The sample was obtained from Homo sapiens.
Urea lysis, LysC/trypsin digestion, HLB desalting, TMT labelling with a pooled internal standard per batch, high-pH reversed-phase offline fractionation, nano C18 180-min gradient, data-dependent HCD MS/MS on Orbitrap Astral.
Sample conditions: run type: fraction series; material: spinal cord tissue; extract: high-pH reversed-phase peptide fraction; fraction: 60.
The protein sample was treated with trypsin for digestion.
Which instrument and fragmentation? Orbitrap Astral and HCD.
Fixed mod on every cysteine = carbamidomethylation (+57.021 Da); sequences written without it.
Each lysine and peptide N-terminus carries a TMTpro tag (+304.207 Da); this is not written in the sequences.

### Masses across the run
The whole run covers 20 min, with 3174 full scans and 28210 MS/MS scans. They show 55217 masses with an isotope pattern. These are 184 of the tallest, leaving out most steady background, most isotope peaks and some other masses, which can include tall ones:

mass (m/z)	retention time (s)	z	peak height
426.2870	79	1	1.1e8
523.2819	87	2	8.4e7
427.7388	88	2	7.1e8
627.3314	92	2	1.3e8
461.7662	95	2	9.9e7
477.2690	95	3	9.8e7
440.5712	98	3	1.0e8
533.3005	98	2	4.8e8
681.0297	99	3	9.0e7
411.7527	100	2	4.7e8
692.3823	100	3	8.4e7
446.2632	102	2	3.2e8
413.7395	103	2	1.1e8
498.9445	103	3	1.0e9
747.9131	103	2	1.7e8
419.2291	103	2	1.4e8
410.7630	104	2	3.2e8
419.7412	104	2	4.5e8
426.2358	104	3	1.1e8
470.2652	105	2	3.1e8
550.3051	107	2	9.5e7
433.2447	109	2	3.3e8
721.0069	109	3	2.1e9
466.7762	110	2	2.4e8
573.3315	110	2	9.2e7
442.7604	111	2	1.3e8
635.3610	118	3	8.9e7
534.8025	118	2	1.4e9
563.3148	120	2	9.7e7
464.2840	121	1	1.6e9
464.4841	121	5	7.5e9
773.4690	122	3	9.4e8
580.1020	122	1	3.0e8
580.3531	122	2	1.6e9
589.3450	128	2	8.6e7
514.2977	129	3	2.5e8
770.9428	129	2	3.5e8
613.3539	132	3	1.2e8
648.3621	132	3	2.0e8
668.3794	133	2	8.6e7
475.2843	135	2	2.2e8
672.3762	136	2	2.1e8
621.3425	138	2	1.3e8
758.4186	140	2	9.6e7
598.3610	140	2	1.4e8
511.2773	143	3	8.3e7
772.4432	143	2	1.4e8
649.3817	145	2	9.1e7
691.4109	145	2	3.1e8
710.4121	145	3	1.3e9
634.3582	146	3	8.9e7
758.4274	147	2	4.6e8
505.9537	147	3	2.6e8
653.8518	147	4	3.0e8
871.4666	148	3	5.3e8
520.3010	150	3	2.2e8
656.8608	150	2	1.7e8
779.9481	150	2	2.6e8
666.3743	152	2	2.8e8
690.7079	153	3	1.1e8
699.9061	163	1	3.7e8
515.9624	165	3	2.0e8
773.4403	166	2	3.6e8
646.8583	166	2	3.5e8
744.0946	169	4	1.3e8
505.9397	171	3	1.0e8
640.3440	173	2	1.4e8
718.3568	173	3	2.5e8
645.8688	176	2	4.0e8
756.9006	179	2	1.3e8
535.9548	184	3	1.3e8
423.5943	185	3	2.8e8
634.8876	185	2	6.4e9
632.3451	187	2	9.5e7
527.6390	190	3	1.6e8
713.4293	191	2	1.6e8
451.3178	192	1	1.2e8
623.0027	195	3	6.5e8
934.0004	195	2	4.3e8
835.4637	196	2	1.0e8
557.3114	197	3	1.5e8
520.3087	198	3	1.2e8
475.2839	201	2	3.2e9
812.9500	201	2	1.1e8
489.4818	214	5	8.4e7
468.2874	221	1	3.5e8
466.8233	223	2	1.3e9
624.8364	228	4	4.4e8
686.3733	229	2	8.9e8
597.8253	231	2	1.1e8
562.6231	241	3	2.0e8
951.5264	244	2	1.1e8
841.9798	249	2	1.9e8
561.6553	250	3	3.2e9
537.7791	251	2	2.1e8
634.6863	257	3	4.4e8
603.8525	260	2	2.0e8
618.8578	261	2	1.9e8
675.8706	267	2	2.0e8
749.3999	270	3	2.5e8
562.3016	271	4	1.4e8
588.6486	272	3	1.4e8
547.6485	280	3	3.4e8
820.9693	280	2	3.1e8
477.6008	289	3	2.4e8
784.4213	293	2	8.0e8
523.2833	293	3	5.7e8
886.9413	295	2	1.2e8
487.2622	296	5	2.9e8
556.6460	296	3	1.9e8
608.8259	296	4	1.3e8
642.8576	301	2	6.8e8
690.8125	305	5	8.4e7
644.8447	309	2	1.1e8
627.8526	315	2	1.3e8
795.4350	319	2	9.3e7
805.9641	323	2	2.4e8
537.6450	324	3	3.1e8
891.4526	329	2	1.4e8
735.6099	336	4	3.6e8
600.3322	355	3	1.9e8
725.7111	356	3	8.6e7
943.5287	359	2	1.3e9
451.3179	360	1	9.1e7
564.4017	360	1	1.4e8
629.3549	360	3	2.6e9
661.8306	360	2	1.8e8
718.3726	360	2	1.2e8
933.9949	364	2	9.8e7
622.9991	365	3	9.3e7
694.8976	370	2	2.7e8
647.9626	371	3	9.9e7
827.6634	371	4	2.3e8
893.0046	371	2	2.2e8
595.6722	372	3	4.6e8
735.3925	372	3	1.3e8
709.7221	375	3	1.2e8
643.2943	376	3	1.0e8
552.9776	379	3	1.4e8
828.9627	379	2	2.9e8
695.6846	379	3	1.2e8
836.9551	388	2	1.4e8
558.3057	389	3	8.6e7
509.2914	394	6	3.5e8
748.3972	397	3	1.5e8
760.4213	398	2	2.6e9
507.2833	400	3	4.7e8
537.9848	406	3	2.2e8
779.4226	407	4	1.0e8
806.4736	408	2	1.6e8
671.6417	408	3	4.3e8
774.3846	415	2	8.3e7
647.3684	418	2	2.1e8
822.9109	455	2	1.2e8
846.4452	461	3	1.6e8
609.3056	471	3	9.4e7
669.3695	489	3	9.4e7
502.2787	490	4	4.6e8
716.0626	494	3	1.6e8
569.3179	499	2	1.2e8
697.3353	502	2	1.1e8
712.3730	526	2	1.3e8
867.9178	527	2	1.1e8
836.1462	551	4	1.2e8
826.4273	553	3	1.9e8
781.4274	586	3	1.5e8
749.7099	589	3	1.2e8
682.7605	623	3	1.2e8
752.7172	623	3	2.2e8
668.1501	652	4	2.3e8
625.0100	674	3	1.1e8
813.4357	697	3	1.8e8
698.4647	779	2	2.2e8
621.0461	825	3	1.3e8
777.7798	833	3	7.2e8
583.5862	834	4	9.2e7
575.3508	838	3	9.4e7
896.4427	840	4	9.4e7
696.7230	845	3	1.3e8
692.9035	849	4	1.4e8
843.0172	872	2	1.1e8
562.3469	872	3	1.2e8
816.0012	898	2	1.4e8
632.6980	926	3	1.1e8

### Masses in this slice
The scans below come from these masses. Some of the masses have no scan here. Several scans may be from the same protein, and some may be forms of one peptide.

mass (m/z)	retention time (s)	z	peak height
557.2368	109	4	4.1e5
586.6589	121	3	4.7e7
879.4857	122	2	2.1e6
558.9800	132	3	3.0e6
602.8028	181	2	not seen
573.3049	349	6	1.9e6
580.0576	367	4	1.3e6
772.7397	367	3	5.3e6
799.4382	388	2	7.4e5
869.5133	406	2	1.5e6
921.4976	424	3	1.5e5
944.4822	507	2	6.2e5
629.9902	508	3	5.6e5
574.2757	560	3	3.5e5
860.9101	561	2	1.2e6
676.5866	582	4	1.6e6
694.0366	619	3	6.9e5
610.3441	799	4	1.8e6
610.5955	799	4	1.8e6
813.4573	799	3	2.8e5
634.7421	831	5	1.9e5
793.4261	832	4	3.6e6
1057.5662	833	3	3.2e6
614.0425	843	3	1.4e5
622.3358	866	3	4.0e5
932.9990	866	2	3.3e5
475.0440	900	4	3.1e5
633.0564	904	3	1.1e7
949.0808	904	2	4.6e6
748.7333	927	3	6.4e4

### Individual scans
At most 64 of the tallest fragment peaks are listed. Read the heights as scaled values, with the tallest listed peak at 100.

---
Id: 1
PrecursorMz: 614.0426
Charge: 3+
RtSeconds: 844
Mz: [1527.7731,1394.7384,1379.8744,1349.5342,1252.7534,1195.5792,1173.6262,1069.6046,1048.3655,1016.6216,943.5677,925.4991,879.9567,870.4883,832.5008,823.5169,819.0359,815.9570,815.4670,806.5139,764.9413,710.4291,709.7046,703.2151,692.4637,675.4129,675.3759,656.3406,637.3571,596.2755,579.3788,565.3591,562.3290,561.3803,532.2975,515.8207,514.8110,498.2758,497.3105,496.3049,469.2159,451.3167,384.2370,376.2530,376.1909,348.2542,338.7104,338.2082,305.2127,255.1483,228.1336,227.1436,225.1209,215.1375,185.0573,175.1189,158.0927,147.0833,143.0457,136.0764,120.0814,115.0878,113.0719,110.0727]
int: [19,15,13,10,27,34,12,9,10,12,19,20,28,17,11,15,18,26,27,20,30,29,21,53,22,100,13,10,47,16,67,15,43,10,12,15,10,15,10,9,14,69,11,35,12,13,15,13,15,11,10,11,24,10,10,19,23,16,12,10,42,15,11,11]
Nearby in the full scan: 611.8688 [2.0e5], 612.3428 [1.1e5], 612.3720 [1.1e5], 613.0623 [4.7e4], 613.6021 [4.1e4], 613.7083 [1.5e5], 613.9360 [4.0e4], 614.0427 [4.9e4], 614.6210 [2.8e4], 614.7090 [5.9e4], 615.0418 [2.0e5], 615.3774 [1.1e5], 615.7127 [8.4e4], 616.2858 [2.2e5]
Likeliest peptide: AWLRLALMQK picked at isotope +2 (good, 85%)
Protein: Protein RUFY3 (RUFY3, Q7L099) (or a close relative)
Assignments:
ion	m/z
y1+	451.3167
y2+	579.3788
y3+	710.4291
y4+	823.5169
b1+	376.2530
b2+	562.3290
b3+	675.4129
a1+	348.2542
intact tag	305.2127

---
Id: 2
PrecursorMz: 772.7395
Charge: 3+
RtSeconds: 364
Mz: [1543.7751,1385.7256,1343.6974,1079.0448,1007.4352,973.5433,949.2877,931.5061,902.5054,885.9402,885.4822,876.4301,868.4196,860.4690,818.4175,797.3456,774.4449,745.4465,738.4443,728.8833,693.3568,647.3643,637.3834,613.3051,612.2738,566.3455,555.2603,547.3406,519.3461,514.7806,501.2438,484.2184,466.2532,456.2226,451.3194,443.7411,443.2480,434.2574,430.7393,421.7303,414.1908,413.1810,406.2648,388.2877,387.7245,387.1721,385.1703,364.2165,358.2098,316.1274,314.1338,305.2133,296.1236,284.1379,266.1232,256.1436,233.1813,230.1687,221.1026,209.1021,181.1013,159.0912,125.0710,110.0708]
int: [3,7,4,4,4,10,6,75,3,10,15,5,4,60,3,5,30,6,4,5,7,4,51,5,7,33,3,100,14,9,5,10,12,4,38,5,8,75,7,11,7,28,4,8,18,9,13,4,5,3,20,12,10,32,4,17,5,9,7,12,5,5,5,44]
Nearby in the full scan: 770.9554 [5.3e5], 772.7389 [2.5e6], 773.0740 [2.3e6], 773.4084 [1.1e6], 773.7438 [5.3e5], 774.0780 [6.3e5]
Likeliest peptide: EIPTDAPWEAQHADK (firm, 99%)
Protein: Amine oxidase [flavin-containing] A (MAOA, P21397)
Assignments:
ion	m/z
y1+	451.3194
y2+	566.3455
y3+	637.3834
y4+	774.4449
y4++	387.7245
y5+	902.5054
y6+	973.5433
y9+	1385.7256
y9++	693.3568
y10++	728.8833
b1+	434.2574
b2+	547.3406
b4+	745.4465
b5+	860.4690
b6+	931.5061
b9+	1343.6974
y5-NH3+	885.4822
y5-NH3++	443.2480
y13-H2O++	876.4301
a1+	406.2648
a2+	519.3461
int HA	209.1021
int PW-CO	256.1436
int QH	266.1232
int PW	284.1379
int PTD-H2O	296.1236
int PTD	314.1338
int WE	316.1274
int PTDA	385.1703
int PWE	413.1810
int APWE	484.2184
int PWEAQ	612.2738
imm. H	110.0708
imm. W	159.0912
intact tag	305.2133

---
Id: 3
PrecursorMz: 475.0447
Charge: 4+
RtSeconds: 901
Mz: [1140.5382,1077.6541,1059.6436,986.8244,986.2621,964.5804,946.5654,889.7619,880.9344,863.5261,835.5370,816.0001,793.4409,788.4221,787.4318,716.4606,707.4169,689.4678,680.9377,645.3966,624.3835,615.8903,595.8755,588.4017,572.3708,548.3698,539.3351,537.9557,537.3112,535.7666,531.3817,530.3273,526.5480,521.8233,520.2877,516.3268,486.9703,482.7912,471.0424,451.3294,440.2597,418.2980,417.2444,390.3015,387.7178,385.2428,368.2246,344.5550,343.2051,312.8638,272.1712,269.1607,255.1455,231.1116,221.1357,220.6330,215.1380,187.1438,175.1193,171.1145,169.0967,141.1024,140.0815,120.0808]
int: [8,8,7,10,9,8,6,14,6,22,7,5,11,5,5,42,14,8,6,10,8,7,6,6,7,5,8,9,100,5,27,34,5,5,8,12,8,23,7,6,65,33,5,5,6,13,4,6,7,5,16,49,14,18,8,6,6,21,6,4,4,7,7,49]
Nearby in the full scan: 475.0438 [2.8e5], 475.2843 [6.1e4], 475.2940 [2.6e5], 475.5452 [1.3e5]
Likeliest peptide: LLGQFTLIGIPPAPR (firm, 99%)
Protein: Stress-70 protein, mitochondrial (HSPA9, P38646)
Assignments:
ion	m/z
y1+	175.1193
y2+	272.1712
y3+	343.2051
y4+	440.2597
y4++	220.6330
y5+	537.3112
y5++	269.1607
y7+	707.4169
b1+	418.2980
b2+	531.3817
b3+	588.4017
b4+	716.4606
b5+	863.5261
b6+	964.5804
b7+	1077.6541
y2-NH3+	255.1455
y5-NH3+	520.2877
b6-H2O+	946.5654
b7-H2O+	1059.6436
a1+	390.3015
a5+	835.5370
int PA-CO	141.1024
int PA	169.0967
int TL-CO	187.1438
int TL	215.1380
int TLIG	385.2428
imm. F	120.0808

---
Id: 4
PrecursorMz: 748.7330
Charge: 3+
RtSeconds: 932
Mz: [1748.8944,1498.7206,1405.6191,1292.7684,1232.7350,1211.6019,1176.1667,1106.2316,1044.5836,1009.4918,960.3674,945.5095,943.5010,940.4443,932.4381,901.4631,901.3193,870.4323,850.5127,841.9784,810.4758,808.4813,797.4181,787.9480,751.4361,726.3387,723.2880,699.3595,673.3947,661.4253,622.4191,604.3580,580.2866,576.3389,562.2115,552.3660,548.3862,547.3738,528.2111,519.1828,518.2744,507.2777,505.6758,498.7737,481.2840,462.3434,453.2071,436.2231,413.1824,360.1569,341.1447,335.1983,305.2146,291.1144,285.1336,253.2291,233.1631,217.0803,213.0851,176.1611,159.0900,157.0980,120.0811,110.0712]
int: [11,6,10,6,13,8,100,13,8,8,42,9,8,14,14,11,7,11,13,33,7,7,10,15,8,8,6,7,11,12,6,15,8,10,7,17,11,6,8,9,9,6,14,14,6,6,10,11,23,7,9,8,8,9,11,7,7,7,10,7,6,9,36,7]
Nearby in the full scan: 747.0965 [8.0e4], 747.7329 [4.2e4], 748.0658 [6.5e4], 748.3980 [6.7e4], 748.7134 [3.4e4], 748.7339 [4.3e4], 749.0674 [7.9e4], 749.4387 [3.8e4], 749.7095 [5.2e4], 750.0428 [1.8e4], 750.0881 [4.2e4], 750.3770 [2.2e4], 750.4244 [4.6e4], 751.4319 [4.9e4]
Likeliest peptide: not identified

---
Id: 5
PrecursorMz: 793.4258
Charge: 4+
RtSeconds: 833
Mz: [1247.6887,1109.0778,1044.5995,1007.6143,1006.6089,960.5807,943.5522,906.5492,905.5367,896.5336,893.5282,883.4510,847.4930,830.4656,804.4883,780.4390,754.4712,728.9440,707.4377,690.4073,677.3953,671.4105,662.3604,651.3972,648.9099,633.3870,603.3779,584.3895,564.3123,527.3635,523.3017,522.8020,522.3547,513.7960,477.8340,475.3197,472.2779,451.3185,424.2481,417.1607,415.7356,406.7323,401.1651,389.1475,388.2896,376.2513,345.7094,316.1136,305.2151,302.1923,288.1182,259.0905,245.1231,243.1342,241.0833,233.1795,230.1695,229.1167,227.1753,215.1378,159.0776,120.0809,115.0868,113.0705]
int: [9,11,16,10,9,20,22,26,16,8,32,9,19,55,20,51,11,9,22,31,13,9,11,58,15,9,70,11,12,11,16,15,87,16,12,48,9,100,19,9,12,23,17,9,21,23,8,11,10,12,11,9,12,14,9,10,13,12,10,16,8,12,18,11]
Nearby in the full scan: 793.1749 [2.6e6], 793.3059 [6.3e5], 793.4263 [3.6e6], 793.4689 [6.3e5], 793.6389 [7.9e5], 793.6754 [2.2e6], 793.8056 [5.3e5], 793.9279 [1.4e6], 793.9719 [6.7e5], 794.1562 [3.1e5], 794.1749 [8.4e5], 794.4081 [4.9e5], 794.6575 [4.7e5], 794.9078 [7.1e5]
Likeliest peptide: AVQ[Deamidated]SRLTGEEVNSCVEVLLEEAK picked at isotope +1 (tentative, 60%); alternatively AVQSRLTGEEVN[Deamidated]SCVEVLLEEAK picked at isotope +1 (speculative, 25%)
Protein: Cysteine--tRNA ligase, cytoplasmic (CARS1, P49589)
Assignments (best match):
ion	m/z
y1+	451.3185
y2+	522.3547
y3+	651.3972
y4+	780.4390
y5+	893.5282
y6+	1006.6089
b1+	376.2513
b2+	475.3197
b5+	847.4930
b5++	424.2481
b6+	960.5807
b9+	1247.6887
y3-H2O+	633.3870
b5-NH3+	830.4656
b5-NH3++	415.7356
b6-NH3+	943.5522
b6-NH3++	472.2779
b7-NH3+	1044.5995
b7-NH3++	522.8020
int TG	159.0776
int LT	215.1378
int LL	227.1753
int VQ[Deamidated]	229.1167
int EE-H2O	241.0833
int LE	243.1342
int EE	259.0905
int TGE	288.1182
int GEE	316.1136
int CVE	389.1475
int TGEE	417.1607
intact tag	305.2151
b7-NH3++ M+1	523.3017
y6+ M+1	1007.6143

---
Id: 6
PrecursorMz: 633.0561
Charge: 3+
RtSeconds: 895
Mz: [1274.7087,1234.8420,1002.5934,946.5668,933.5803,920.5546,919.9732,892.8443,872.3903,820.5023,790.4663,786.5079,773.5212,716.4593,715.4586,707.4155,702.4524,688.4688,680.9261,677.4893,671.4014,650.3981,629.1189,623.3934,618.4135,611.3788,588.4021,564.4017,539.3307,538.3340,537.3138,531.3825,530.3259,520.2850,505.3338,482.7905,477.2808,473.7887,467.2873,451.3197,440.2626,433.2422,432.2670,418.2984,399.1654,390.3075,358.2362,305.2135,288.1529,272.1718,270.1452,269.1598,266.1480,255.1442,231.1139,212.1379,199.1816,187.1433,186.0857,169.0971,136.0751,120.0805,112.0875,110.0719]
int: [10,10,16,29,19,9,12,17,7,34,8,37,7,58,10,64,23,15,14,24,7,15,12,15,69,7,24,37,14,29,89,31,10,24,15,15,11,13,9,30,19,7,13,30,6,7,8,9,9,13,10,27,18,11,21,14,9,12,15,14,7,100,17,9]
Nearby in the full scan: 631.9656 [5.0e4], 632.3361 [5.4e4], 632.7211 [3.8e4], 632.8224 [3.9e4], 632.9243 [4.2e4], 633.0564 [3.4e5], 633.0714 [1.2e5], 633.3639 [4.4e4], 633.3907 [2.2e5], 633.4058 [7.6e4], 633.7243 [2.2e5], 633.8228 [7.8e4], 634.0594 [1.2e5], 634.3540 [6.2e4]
Same neutral mass as scan 3, in a different charge state and at about the same time. The peaks in common include that scan's b2+, b3+, b4+, y2+, y4+, y5+, y5++ and y7+.
Likeliest peptide: LLGQFTLIGIPPAPR (firm, 99%)
Protein: Stress-70 protein, mitochondrial (HSPA9, P38646)
Assignments:
ion	m/z
y2+	272.1718
y4+	440.2626
y5+	537.3138
y5++	269.1598
y6+	650.3981
y7+	707.4155
y8+	820.5023
y9+	933.5803
b1+	418.2984
b2+	531.3825
b3+	588.4021
b4+	716.4593
y2-NH3+	255.1442
y5-NH3+	520.2850
b6-H2O+	946.5668
a1+	390.3075
a4+	688.4688
int PA	169.0971
int GQ	186.0857
int PPA	266.1480
imm. R-NH3	112.0875
imm. F	120.0805
intact tag	305.2135

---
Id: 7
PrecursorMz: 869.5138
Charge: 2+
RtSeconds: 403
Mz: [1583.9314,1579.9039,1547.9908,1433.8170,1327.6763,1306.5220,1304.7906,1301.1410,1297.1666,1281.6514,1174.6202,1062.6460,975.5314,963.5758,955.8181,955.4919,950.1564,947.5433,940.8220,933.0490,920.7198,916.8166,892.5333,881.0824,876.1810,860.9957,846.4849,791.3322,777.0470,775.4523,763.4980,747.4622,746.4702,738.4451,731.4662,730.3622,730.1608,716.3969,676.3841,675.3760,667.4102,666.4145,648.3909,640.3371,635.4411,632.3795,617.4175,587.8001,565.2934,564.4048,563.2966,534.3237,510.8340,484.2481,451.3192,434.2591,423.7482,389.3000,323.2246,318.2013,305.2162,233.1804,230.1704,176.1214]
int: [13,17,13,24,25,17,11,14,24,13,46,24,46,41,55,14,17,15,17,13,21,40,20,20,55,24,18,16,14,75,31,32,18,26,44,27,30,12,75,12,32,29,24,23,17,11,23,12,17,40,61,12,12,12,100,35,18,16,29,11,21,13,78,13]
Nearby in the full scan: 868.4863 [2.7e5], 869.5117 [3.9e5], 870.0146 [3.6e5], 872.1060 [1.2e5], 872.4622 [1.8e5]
Likeliest peptide: EELVAEQAIK (fair, 80%); alternatively EELVAEQALK (speculative, 20%)
The I/L forms fit the peaks equally well.
Protein: eIF5-mimic protein 2 (BZW1, Q7L1Q6) (or a close relative)
Assignments (best match):
ion	m/z
y1+	451.3192
y2+	564.4048
y3+	635.4411
y4+	763.4980
y5+	892.5333
y6+	963.5758
y7+	1062.6460
y9+	1304.7906
b1+	434.2591
b2+	563.2966
b3+	676.3841
b4+	775.4523
b5+	846.4849
b6+	975.5314
b8+	1174.6202
y4-NH3+	746.4702
a3+	648.3909
precursor-NH3++	860.9957
intact tag	305.2162

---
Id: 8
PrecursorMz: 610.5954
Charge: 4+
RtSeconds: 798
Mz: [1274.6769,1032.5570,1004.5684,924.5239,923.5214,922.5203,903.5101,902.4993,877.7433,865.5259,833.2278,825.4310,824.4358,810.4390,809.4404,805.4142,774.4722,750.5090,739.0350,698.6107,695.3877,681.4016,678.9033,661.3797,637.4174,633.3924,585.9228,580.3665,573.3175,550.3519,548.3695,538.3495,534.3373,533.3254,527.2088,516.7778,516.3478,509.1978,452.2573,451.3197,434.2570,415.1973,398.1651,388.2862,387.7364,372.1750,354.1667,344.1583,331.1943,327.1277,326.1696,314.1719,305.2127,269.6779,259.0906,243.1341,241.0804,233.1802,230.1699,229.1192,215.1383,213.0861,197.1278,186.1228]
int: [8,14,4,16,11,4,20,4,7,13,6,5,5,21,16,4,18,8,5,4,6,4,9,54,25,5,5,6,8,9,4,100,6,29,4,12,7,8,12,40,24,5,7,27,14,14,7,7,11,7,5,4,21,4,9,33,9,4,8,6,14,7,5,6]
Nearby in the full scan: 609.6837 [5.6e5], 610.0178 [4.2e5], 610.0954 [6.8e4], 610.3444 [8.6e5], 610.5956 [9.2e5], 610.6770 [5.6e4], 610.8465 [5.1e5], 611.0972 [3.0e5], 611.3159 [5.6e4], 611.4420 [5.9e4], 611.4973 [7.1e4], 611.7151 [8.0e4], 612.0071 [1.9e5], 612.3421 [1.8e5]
Likeliest peptide: EVQLEELEAARDLVSK picked at isotope +2 (good, 90%)
Protein: Galactokinase (GALK1, P51570)
Assignments:
ion	m/z
y1+	451.3197
y2+	538.3495
y2++	269.6779
y3+	637.4174
y4+	750.5090
y5+	865.5259
b1+	434.2570
b2+	533.3254
b3+	661.3797
b4+	774.4722
b5+	903.5101
b6+	1032.5570
b8+	1274.6769
a3+	633.3924
int LE-CO	215.1383
int DL	229.1192
int EE-H2O	241.0804
int LE	243.1341
int EE	259.0906
int LEA	314.1719
int LEE-H2O	354.1667
int LEE	372.1750
intact tag	305.2127

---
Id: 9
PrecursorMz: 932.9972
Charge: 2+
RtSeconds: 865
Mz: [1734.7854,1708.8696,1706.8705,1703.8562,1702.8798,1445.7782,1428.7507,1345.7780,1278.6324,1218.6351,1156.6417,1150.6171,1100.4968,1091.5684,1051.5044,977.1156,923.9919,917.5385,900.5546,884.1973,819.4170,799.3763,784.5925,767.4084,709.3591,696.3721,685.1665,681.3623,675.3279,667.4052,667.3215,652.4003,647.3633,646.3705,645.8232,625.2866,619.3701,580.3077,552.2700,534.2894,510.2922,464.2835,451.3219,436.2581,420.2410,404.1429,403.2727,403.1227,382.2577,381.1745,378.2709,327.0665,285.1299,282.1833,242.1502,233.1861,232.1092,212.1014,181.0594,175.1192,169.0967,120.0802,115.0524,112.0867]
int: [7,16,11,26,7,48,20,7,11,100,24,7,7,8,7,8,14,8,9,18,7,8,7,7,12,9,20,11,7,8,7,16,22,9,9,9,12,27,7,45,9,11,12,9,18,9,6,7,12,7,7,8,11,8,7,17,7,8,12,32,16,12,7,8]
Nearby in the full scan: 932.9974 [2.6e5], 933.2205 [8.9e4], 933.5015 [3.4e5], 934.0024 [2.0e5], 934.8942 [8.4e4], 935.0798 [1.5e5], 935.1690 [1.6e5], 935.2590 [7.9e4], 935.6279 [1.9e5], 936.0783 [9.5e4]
Likeliest peptide: DNIPALVEEYLER (good, 95%)
Protein: Activating signal cointegrator 1 complex subunit 2 (ASCC2, Q9H1I8)
Assignments:
ion	m/z
y1+	175.1192
y4+	580.3077
y5+	709.3591
y10+	1218.6351
y12+	1445.7782
b1+	420.2410
b2+	534.2894
b3+	647.3633
b8+	1156.6417
y12-NH3+	1428.7507
a3+	619.3701
precursor-H2O++	923.9919
int PA	169.0967
int IPA	282.1833
int PALVE	510.2922
imm. R-NH3	112.0867

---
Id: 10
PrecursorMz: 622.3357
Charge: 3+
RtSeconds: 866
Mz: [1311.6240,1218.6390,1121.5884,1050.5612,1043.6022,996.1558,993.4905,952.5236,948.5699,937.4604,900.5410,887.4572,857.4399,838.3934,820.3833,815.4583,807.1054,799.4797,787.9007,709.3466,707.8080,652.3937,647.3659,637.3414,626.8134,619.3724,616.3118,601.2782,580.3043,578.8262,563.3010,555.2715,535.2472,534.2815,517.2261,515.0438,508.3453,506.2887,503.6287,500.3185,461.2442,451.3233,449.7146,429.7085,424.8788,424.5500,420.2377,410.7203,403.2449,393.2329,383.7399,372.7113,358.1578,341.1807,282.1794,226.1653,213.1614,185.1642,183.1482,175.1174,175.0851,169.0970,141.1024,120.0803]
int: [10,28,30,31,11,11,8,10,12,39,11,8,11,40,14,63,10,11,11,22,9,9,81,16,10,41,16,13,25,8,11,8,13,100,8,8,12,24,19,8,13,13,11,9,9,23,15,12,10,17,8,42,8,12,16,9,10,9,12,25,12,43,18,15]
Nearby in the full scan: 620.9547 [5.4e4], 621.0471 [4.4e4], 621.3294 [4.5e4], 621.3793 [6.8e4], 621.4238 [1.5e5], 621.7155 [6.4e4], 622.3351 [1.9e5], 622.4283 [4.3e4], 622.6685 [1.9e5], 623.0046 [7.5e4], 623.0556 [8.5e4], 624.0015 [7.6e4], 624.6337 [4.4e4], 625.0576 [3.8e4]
Same neutral mass as scan 9, in a different charge state and at about the same time. Shared peaks include that scan's b1+, b2+, b3+, y1+, y4+, y5+ and y10+.
Likeliest peptide: DNIPALVEEYLER (firm, 99%)
Protein: Activating signal cointegrator 1 complex subunit 2 (ASCC2, Q9H1I8)
Assignments:
ion	m/z
y1+	175.1174
y4+	580.3043
y5+	709.3466
y6+	838.3934
y7+	937.4604
y8+	1050.5612
y9+	1121.5884
y10+	1218.6390
b1+	420.2377
b2+	534.2815
b3+	647.3659
b5+	815.4583
y6-H2O+	820.3833
a2+	506.2887
a3+	619.3724
int PA-CO	141.1024
int PA	169.0970
int LV-CO	185.1642
int LV	213.1614
int IPA	282.1794
int VEE	358.1578

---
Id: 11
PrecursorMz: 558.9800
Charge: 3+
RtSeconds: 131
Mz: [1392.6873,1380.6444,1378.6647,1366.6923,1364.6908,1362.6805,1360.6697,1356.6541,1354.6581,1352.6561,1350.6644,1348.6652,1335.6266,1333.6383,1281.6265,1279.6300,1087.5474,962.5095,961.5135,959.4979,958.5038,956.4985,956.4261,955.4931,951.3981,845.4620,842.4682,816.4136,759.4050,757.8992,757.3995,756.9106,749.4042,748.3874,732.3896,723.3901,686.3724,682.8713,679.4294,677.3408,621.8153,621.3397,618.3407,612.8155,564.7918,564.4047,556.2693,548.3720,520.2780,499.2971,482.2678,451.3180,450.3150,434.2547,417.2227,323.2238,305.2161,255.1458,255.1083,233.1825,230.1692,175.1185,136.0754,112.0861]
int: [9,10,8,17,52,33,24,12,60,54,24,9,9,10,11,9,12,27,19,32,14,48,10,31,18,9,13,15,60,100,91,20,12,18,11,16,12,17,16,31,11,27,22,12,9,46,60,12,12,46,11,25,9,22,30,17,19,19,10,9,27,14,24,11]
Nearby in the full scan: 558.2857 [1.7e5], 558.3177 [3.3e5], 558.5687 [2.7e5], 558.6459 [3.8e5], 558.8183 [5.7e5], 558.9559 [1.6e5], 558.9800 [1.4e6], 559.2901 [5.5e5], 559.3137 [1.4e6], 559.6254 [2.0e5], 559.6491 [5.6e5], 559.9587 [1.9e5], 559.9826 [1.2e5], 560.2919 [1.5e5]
Likeliest peptide: EQN[Deamidated]RYDLK (fair, 70%); alternatively EQ[Deamidated]NRYDLK (speculative, 20%)
Localization is not certain.
Protein: Gamma-adducin (ADD3, Q9UEY8)
Assignments (best match):
ion	m/z
y1+	451.3180
y2+	564.4047
y3+	679.4294
y7++	621.3397
b1+	434.2547
b3+	677.3408
b4++	417.2227
b6++	556.2693
b7++	612.8155
b4-NH3+	816.4136
imm. R-NH3	112.0861
imm. Y	136.0754
intact tag	305.2161

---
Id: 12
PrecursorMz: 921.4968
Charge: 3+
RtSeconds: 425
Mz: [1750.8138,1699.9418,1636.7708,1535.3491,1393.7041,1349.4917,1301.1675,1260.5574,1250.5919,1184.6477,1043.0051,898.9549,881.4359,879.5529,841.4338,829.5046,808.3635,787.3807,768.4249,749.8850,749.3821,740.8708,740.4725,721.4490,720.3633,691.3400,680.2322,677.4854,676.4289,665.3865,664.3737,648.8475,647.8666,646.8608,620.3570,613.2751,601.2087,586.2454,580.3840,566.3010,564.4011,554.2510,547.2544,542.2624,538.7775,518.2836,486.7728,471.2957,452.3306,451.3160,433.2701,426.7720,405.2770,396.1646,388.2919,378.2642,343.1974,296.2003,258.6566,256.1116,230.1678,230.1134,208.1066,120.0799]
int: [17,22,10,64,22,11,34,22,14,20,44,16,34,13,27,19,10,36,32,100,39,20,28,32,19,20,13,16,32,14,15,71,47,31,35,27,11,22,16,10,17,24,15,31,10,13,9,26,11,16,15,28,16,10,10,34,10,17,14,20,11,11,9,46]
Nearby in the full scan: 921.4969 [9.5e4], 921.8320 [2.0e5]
Likeliest peptide: KDAEEDDSLANSSDLLK (good, 95%)
Protein: Proenkephalin-A (PENK, P01210)
Assignments:
ion	m/z
y1+	451.3160
y2+	564.4011
y3+	677.4854
y5+	879.5529
b2++	426.7720
b6++	648.8475
b8++	749.8850
b11++	898.9549
b7-H2O+	1393.7041
b8-H2O++	740.8708

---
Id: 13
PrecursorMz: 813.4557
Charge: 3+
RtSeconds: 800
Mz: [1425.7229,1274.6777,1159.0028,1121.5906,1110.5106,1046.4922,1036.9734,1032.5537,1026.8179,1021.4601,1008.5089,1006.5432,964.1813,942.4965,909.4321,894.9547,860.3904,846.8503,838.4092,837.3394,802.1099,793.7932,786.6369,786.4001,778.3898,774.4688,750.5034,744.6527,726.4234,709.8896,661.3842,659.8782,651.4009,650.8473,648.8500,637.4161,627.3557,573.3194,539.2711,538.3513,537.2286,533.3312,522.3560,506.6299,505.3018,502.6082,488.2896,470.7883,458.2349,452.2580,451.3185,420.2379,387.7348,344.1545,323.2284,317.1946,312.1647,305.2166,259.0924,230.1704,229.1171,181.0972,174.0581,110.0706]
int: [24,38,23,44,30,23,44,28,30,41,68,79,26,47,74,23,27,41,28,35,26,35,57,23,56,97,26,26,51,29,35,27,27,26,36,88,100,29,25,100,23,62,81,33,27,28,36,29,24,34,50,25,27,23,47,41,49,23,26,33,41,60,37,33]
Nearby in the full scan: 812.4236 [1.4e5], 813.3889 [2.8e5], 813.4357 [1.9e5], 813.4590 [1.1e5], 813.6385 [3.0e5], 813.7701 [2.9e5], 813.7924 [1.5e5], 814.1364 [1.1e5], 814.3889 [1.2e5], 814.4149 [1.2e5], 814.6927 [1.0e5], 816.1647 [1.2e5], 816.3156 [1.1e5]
Likeliest peptide: EVQLEELEAARDLVSK picked at isotope +1 (good, 90%)
Protein: Galactokinase (GALK1, P51570)
Assignments:
ion	m/z
y1+	451.3185
y2+	538.3513
y3+	637.4161
y4+	750.5034
b2+	533.3312
b3+	661.3842
b4+	774.4688
b6+	1032.5537
b8+	1274.6777
intact tag	305.2166

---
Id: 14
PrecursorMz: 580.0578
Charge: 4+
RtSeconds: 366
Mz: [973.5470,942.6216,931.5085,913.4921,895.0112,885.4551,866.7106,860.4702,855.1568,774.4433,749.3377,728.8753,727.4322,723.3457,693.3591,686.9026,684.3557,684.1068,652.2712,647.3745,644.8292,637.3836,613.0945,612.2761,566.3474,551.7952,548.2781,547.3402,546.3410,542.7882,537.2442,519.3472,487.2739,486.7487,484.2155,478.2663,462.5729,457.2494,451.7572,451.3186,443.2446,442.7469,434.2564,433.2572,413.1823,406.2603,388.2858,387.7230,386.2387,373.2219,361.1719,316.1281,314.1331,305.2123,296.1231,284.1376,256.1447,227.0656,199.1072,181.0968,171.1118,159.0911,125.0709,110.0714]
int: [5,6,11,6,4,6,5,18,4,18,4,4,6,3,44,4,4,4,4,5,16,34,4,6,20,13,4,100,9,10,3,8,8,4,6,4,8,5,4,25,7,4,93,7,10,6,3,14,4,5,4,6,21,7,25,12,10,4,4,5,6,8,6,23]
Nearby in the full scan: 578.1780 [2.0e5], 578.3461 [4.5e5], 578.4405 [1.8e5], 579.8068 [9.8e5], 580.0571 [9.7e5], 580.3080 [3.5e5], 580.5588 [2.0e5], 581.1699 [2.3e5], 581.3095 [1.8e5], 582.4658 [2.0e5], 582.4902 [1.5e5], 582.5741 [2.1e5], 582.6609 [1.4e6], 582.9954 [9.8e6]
Likeliest peptide: EIPTDAPWEAQHADK picked at isotope +1 (firm, 99%)
Protein: Amine oxidase [flavin-containing] A (MAOA, P21397)
Assignments:
ion	m/z
y1+	451.3186
y2+	566.3474
y3+	637.3836
y4+	774.4433
y4++	387.7230
y5++	451.7572
y6+	973.5470
y6++	487.2739
y7++	551.7952
y8++	644.8292
y9++	693.3591
y9+++	462.5729
y10++	728.8753
y13++	885.4551
b1+	434.2564
b2+	547.3402
b5+	860.4702
b6+	931.5085
y5-H2O++	442.7469
y5-NH3++	443.2446
y6-H2O++	478.2663
y7-H2O++	542.7882
y9-H2O++	684.3557
b4-H2O+	727.4322
b6-H2O+	913.4921
a1+	406.2603
a2+	519.3472
int PT-CO	171.1118
int PT-H2O	181.0968
int PT	199.1072
int PW-CO	256.1447
int PW	284.1376
int PTD-H2O	296.1231
int PTD	314.1331
int WE	316.1281
int PWE	413.1823
int APWE	484.2155
int PWEAQ	612.2761
int PWEAQH	749.3377
imm. H	110.0714
imm. W	159.0911
intact tag	305.2123

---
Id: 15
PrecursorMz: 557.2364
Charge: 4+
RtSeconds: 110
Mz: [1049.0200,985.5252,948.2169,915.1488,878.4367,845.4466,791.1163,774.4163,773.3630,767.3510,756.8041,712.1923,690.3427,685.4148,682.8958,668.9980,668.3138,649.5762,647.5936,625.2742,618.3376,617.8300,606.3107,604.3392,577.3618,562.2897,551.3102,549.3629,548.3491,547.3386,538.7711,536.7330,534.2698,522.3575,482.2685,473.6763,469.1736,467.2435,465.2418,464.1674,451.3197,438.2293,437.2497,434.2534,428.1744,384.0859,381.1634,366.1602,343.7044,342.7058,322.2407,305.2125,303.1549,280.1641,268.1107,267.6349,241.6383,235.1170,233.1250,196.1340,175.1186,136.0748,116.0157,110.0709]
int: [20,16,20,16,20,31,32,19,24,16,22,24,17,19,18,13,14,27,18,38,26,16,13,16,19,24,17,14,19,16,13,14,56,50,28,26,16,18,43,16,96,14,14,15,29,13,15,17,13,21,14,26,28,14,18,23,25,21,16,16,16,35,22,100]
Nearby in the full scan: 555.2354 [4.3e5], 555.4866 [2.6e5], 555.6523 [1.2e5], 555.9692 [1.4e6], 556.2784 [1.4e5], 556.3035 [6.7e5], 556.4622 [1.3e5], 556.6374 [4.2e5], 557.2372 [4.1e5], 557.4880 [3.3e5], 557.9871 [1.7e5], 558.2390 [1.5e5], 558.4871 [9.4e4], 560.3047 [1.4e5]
Likeliest peptide: not identified

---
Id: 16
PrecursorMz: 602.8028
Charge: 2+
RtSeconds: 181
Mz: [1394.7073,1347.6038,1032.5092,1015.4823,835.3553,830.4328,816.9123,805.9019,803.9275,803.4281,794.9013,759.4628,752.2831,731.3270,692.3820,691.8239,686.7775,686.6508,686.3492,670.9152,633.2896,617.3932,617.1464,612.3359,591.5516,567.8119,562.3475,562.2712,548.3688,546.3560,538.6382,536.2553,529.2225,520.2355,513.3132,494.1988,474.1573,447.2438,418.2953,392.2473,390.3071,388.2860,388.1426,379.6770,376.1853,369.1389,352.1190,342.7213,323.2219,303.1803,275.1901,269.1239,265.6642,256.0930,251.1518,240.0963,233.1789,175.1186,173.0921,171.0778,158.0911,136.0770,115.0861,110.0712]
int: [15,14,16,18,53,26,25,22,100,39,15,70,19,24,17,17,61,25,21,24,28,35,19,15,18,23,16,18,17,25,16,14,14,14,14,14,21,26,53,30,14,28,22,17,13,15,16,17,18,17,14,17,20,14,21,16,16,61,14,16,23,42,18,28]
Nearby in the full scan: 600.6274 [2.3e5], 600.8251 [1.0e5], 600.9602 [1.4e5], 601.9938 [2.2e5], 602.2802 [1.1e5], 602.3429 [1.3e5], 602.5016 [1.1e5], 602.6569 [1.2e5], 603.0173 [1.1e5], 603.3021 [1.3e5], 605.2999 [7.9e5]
Likeliest peptide: unknown

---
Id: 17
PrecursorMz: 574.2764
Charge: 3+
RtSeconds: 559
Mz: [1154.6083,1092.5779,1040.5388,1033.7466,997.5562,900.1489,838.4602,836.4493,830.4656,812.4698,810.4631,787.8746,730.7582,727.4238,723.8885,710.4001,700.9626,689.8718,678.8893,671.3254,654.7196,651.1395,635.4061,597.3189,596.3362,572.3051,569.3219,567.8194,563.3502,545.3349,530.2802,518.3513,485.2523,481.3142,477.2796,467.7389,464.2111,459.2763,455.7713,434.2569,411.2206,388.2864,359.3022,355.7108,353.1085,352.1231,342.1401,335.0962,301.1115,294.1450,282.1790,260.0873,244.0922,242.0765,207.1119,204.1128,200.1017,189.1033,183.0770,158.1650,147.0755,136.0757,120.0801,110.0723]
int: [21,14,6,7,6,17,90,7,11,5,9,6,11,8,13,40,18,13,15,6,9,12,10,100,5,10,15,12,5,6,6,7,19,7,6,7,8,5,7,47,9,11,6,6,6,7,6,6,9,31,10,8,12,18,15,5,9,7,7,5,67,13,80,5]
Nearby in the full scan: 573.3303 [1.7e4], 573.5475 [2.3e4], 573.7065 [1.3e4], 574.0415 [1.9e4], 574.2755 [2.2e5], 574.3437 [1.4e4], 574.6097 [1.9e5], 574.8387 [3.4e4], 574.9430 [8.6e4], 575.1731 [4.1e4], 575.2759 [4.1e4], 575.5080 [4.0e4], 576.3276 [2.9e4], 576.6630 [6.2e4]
Likeliest peptide: EYLQMAQN[Deamidated]GSFQ (good, 85%)
Protein: Cysteine--tRNA ligase, cytoplasmic (CARS1, P49589)
Assignments:
ion	m/z
y1+	147.0755
y2+	294.1450
b1+	434.2569
b2+	597.3189
b3+	710.4001
b4+	838.4602
b6+	1040.5388
a2+	569.3219
a4+	810.4631
int AQ	200.1017
int N[Deamidated]GS-H2O	242.0765
int QN[Deamidated]	244.0922
int N[Deamidated]GS	260.0873
int QN[Deamidated]G	301.1115
imm. F	120.0801
imm. Y	136.0757

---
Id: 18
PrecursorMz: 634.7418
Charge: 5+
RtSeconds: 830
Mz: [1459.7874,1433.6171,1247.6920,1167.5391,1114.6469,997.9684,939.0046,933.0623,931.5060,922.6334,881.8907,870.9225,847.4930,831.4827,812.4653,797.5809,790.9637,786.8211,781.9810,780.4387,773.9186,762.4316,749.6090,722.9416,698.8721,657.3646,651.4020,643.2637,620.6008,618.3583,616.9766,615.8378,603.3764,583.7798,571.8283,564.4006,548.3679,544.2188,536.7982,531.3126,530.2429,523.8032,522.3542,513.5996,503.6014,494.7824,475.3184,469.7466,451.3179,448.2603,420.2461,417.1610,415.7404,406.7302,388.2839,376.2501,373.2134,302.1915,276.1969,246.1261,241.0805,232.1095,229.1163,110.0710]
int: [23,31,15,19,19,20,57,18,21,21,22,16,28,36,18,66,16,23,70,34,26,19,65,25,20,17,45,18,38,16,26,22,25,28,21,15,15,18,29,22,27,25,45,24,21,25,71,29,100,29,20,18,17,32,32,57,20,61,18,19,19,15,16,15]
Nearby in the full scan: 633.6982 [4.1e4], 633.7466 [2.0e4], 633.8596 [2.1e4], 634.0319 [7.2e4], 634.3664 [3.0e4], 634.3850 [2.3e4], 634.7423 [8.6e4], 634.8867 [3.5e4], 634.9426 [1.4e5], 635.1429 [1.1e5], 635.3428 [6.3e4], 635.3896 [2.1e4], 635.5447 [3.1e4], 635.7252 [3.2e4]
Likeliest peptide: AVQSR[Deamidated]LTGEEVNSCVEVLLEEAK (tentative, 40%)
Protein: Cysteine--tRNA ligase, cytoplasmic (CARS1, P49589), if the peptide is right
Assignments:
ion	m/z
y1+	451.3179
y2+	522.3542
y3+	651.4020
y4+	780.4387
b1+	376.2501
b2+	475.3184
b3+	603.3764
b5+	847.4930
b7++	531.3126
b9+	1247.6920
y4-H2O+	762.4316
b5-NH3++	415.7404
b9-NH3++	615.8378
int TGEE	417.1610

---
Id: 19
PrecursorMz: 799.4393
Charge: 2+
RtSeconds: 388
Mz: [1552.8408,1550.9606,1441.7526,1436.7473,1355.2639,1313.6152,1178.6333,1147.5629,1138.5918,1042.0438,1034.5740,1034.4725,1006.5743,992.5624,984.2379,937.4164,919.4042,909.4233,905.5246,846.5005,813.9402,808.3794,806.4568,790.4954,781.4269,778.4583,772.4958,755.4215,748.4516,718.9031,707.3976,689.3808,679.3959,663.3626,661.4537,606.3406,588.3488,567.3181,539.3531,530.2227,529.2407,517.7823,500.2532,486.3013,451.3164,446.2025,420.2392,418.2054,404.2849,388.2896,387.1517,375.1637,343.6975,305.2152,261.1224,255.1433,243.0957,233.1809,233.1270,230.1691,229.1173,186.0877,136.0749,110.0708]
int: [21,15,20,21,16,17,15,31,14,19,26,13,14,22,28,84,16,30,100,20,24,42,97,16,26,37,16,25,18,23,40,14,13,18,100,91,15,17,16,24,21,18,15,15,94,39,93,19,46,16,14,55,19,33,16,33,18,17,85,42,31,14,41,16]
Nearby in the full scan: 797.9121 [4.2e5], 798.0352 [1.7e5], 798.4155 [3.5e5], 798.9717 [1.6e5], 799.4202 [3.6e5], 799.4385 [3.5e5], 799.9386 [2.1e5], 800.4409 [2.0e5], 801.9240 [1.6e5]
Likeliest peptide: DWSDEPIK (tentative, 50%); alternatively DWSDEPLK (tentative, 50%)
The I/L forms fit the peaks equally well.
Protein: Low-density lipoprotein receptor (LDLR, P01130) (or a close relative)
Assignments (best match):
ion	m/z
y1+	451.3164
y3+	661.4537
y4+	790.4954
y5+	905.5246
y6+	992.5624
y7+	1178.6333
b1+	420.2392
b4+	808.3794
b5+	937.4164
b6+	1034.4725
b7+	1147.5629
y4-H2O+	772.4958
b5-H2O+	919.4042
a5+	909.4233
intact tag	305.2152

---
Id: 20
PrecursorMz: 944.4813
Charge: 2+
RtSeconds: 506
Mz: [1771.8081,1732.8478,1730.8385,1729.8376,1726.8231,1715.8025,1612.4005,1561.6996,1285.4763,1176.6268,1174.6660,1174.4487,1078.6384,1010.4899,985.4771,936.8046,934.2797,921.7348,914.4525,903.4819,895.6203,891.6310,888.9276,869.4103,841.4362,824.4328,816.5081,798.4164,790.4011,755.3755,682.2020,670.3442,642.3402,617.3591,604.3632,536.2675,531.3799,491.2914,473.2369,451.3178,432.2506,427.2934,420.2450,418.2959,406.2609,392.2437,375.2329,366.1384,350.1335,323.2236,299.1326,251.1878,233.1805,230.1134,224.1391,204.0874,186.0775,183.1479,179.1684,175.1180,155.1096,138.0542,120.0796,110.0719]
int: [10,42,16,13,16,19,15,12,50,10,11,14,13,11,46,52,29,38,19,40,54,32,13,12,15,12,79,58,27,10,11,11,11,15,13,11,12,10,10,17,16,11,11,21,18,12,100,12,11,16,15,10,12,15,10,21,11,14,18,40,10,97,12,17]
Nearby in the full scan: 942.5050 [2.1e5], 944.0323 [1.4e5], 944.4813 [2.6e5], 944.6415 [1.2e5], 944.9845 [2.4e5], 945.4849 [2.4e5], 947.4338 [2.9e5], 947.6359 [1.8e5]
Likeliest peptide: SYDLSDITQADLSR (good, 90%)
Protein: Leucine-rich repeat and calponin homology domain-containing protein 4 (LRCH4, O75427)
Assignments:
ion	m/z
y1+	175.1180
y3+	375.2329
y7+	790.4011
y8+	903.4819
b1+	392.2437
b6+	985.4771
y4-NH3+	473.2369
a3+	642.3402

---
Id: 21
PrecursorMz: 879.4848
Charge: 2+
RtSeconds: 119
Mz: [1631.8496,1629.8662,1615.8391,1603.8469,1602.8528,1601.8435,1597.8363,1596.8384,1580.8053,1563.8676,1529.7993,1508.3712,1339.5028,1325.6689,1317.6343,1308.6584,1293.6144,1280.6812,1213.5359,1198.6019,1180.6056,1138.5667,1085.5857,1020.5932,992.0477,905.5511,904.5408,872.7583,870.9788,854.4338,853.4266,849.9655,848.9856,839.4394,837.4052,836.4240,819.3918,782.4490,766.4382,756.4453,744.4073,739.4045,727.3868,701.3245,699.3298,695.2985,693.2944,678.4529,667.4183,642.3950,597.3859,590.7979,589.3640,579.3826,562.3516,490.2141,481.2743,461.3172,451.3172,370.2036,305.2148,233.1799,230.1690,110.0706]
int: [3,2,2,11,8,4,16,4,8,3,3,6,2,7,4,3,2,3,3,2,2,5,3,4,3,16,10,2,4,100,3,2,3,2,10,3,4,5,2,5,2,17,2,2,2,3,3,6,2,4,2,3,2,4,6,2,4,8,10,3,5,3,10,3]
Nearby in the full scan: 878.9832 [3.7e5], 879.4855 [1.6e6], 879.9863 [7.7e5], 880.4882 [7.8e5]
Likeliest peptide: RYDDPEVQK (firm, 99%)
Protein: Stress-70 protein, mitochondrial (HSPA9, P38646)
Assignments:
ion	m/z
y1+	451.3172
y2+	579.3826
y3+	678.4529
y5+	904.5408
b1+	461.3172
b3+	739.4045
b4+	854.4338
y2-NH3+	562.3516
b4-H2O+	836.4240
b4-NH3+	837.4052
precursor-NH3++	870.9788
intact tag	305.2148

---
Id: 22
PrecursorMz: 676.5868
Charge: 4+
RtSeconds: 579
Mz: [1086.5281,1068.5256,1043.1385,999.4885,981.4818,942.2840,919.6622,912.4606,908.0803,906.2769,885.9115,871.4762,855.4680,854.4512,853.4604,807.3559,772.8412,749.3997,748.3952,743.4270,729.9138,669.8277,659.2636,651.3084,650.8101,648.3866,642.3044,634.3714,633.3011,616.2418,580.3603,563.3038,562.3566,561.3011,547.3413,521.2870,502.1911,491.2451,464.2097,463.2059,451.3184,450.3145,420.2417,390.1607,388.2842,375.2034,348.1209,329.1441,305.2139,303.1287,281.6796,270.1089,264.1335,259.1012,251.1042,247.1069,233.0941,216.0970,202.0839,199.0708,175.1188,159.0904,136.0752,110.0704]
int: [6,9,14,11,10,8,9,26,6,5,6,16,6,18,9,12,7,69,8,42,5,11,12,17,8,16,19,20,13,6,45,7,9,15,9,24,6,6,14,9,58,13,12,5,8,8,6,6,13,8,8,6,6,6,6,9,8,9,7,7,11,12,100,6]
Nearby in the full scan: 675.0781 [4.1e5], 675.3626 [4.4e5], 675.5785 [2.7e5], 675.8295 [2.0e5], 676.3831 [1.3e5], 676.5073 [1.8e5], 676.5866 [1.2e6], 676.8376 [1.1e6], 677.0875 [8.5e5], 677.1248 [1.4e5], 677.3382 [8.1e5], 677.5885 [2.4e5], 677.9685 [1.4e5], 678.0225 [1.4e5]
Likeliest peptide: DTLDYSSNTMESALQYEK (firm, 99%)
Protein: Cysteine--tRNA ligase, cytoplasmic (CARS1, P49589)
Assignments:
ion	m/z
y1+	451.3184
y2+	580.3603
y3+	743.4270
y4+	871.4762
b1+	420.2417
b2+	521.2870
b3+	634.3714
b4+	749.3997
b5+	912.4606
b6+	999.4885
b7+	1086.5281
y2-H2O+	562.3566
y2-H2O++	281.6796
y4-H2O+	853.4604
y4-NH3+	854.4512
y7-NH3++	563.3038
b6-H2O+	981.4818
b7-H2O+	1068.5256
int NT	216.0970
int TM	233.0941
int YS	251.1042
int SNT	303.1287
int MES	348.1209
int SSNT	390.1607
imm. Y	136.0752
intact tag	305.2139

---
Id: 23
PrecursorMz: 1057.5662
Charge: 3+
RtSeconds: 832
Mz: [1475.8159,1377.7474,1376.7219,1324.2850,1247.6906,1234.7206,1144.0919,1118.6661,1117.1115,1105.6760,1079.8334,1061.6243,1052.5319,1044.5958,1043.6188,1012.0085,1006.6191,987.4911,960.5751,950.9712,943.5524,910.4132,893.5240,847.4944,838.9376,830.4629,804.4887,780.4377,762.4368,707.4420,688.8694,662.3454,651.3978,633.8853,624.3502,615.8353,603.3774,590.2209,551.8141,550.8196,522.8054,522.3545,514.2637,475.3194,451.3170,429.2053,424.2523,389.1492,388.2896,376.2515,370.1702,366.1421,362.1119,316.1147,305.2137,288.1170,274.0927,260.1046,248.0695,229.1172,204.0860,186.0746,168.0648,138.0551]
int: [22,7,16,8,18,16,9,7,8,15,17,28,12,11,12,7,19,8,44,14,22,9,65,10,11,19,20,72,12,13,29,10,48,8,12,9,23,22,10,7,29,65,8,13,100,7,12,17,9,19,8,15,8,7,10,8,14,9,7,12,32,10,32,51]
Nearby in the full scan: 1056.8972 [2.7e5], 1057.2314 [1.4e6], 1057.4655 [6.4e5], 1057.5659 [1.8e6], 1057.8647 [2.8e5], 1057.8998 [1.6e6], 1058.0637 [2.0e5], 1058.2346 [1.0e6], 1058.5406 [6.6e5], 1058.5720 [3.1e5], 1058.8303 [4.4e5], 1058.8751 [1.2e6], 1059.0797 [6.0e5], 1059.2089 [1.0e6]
Likeliest peptide: AVQ[Deamidated]SRLTGEEVNSCVEVLLEEAK picked at isotope +1 (good, 90%)
Protein: Cysteine--tRNA ligase, cytoplasmic (CARS1, P49589)
Assignments:
ion	m/z
y1+	451.3170
y2+	522.3545
y3+	651.3978
y4+	780.4377
y5+	893.5240
y6+	1006.6191
y7+	1105.6760
y8+	1234.7206
b1+	376.2515
b2+	475.3194
b5+	847.4944
b5++	424.2523
b6+	960.5751
b7+	1061.6243
b8+	1118.6661
b9+	1247.6906
b9++	624.3502
b10+	1376.7219
b10++	688.8694
b11+	1475.8159
b13++	838.9376
y4-H2O+	762.4368
b5-NH3+	830.4629
b6-NH3+	943.5524
b7-H2O+	1043.6188
b7-NH3+	1044.5958
b7-NH3++	522.8054
b8-H2O++	550.8196
b9-NH3++	615.8353
int VQ[Deamidated]	229.1172
int SC	248.0695
int CV	260.1046
int TGE	288.1170
int GEE	316.1147
int NSC	362.1119
int CVE	389.1492
intact tag	305.2137

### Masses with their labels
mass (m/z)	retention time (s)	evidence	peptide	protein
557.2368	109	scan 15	unlabelled	-
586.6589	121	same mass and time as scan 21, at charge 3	RYDDPEVQK	HSPA9
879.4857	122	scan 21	RYDDPEVQK	HSPA9
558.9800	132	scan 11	EQN[Deamidated]RYDLK (site uncertain)	ADD3
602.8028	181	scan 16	unlabelled	-
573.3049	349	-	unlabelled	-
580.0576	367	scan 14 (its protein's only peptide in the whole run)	EIPTDAPWEAQHADK picked at isotope +1	MAOA (rests on one peptide)
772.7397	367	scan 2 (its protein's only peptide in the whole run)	EIPTDAPWEAQHADK	MAOA (rests on one peptide)
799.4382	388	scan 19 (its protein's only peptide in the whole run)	DWSDEPIK (I or L uncertain)	LDLR (or a close relative) (rests on one peptide)
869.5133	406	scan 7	EELVAEQAIK (I or L uncertain)	BZW1 (or a close relative)
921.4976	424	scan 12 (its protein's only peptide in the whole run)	KDAEEDDSLANSSDLLK	PENK (rests on one peptide)
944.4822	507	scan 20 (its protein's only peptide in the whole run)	SYDLSDITQADLSR	LRCH4 (rests on one peptide)
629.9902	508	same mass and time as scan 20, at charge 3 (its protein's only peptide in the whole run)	SYDLSDITQADLSR	LRCH4 (rests on one peptide)
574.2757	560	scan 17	EYLQMAQN[Deamidated]GSFQ	CARS1
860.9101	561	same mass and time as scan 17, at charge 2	EYLQMAQN[Deamidated]GSFQ	CARS1
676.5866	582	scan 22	DTLDYSSNTMESALQYEK	CARS1
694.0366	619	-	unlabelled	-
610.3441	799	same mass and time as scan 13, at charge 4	EVQLEELEAARDLVSK picked at isotope +1	GALK1
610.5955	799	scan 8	EVQLEELEAARDLVSK picked at isotope +2	GALK1
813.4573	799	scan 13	EVQLEELEAARDLVSK picked at isotope +1	GALK1
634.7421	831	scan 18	AVQSR[Deamidated]LTGEEVNSCVEVLLEEAK (only a guess)	CARS1, if the peptide is right
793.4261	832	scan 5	AVQ[Deamidated]SRLTGEEVNSCVEVLLEEAK picked at isotope +1 (uncertain)	CARS1
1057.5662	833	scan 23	AVQ[Deamidated]SRLTGEEVNSCVEVLLEEAK picked at isotope +1	CARS1
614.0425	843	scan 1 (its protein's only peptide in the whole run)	AWLRLALMQK picked at isotope +2	RUFY3 (or a close relative) (rests on one peptide)
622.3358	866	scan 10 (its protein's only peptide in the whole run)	DNIPALVEEYLER	ASCC2 (rests on one peptide)
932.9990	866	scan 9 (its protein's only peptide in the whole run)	DNIPALVEEYLER	ASCC2 (rests on one peptide)
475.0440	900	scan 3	LLGQFTLIGIPPAPR	HSPA9
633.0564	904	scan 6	LLGQFTLIGIPPAPR	HSPA9
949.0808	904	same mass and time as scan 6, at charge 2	LLGQFTLIGIPPAPR	HSPA9
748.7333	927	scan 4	unlabelled	-

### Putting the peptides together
- Scans 3, 6 and 21: 2 peptides of Stress-70 protein, mitochondrial (HSPA9, P38646). These scans cover residues 127-135 and 499-513 of its 679 residues.
- Scans 5, 17, 22 and 23: 3 peptides of Cysteine--tRNA ligase, cytoplasmic (CARS1, P49589). These scans cover residues 169-191, 440-457 and 737-748 of its 748 residues. Scan 18 may belong here too.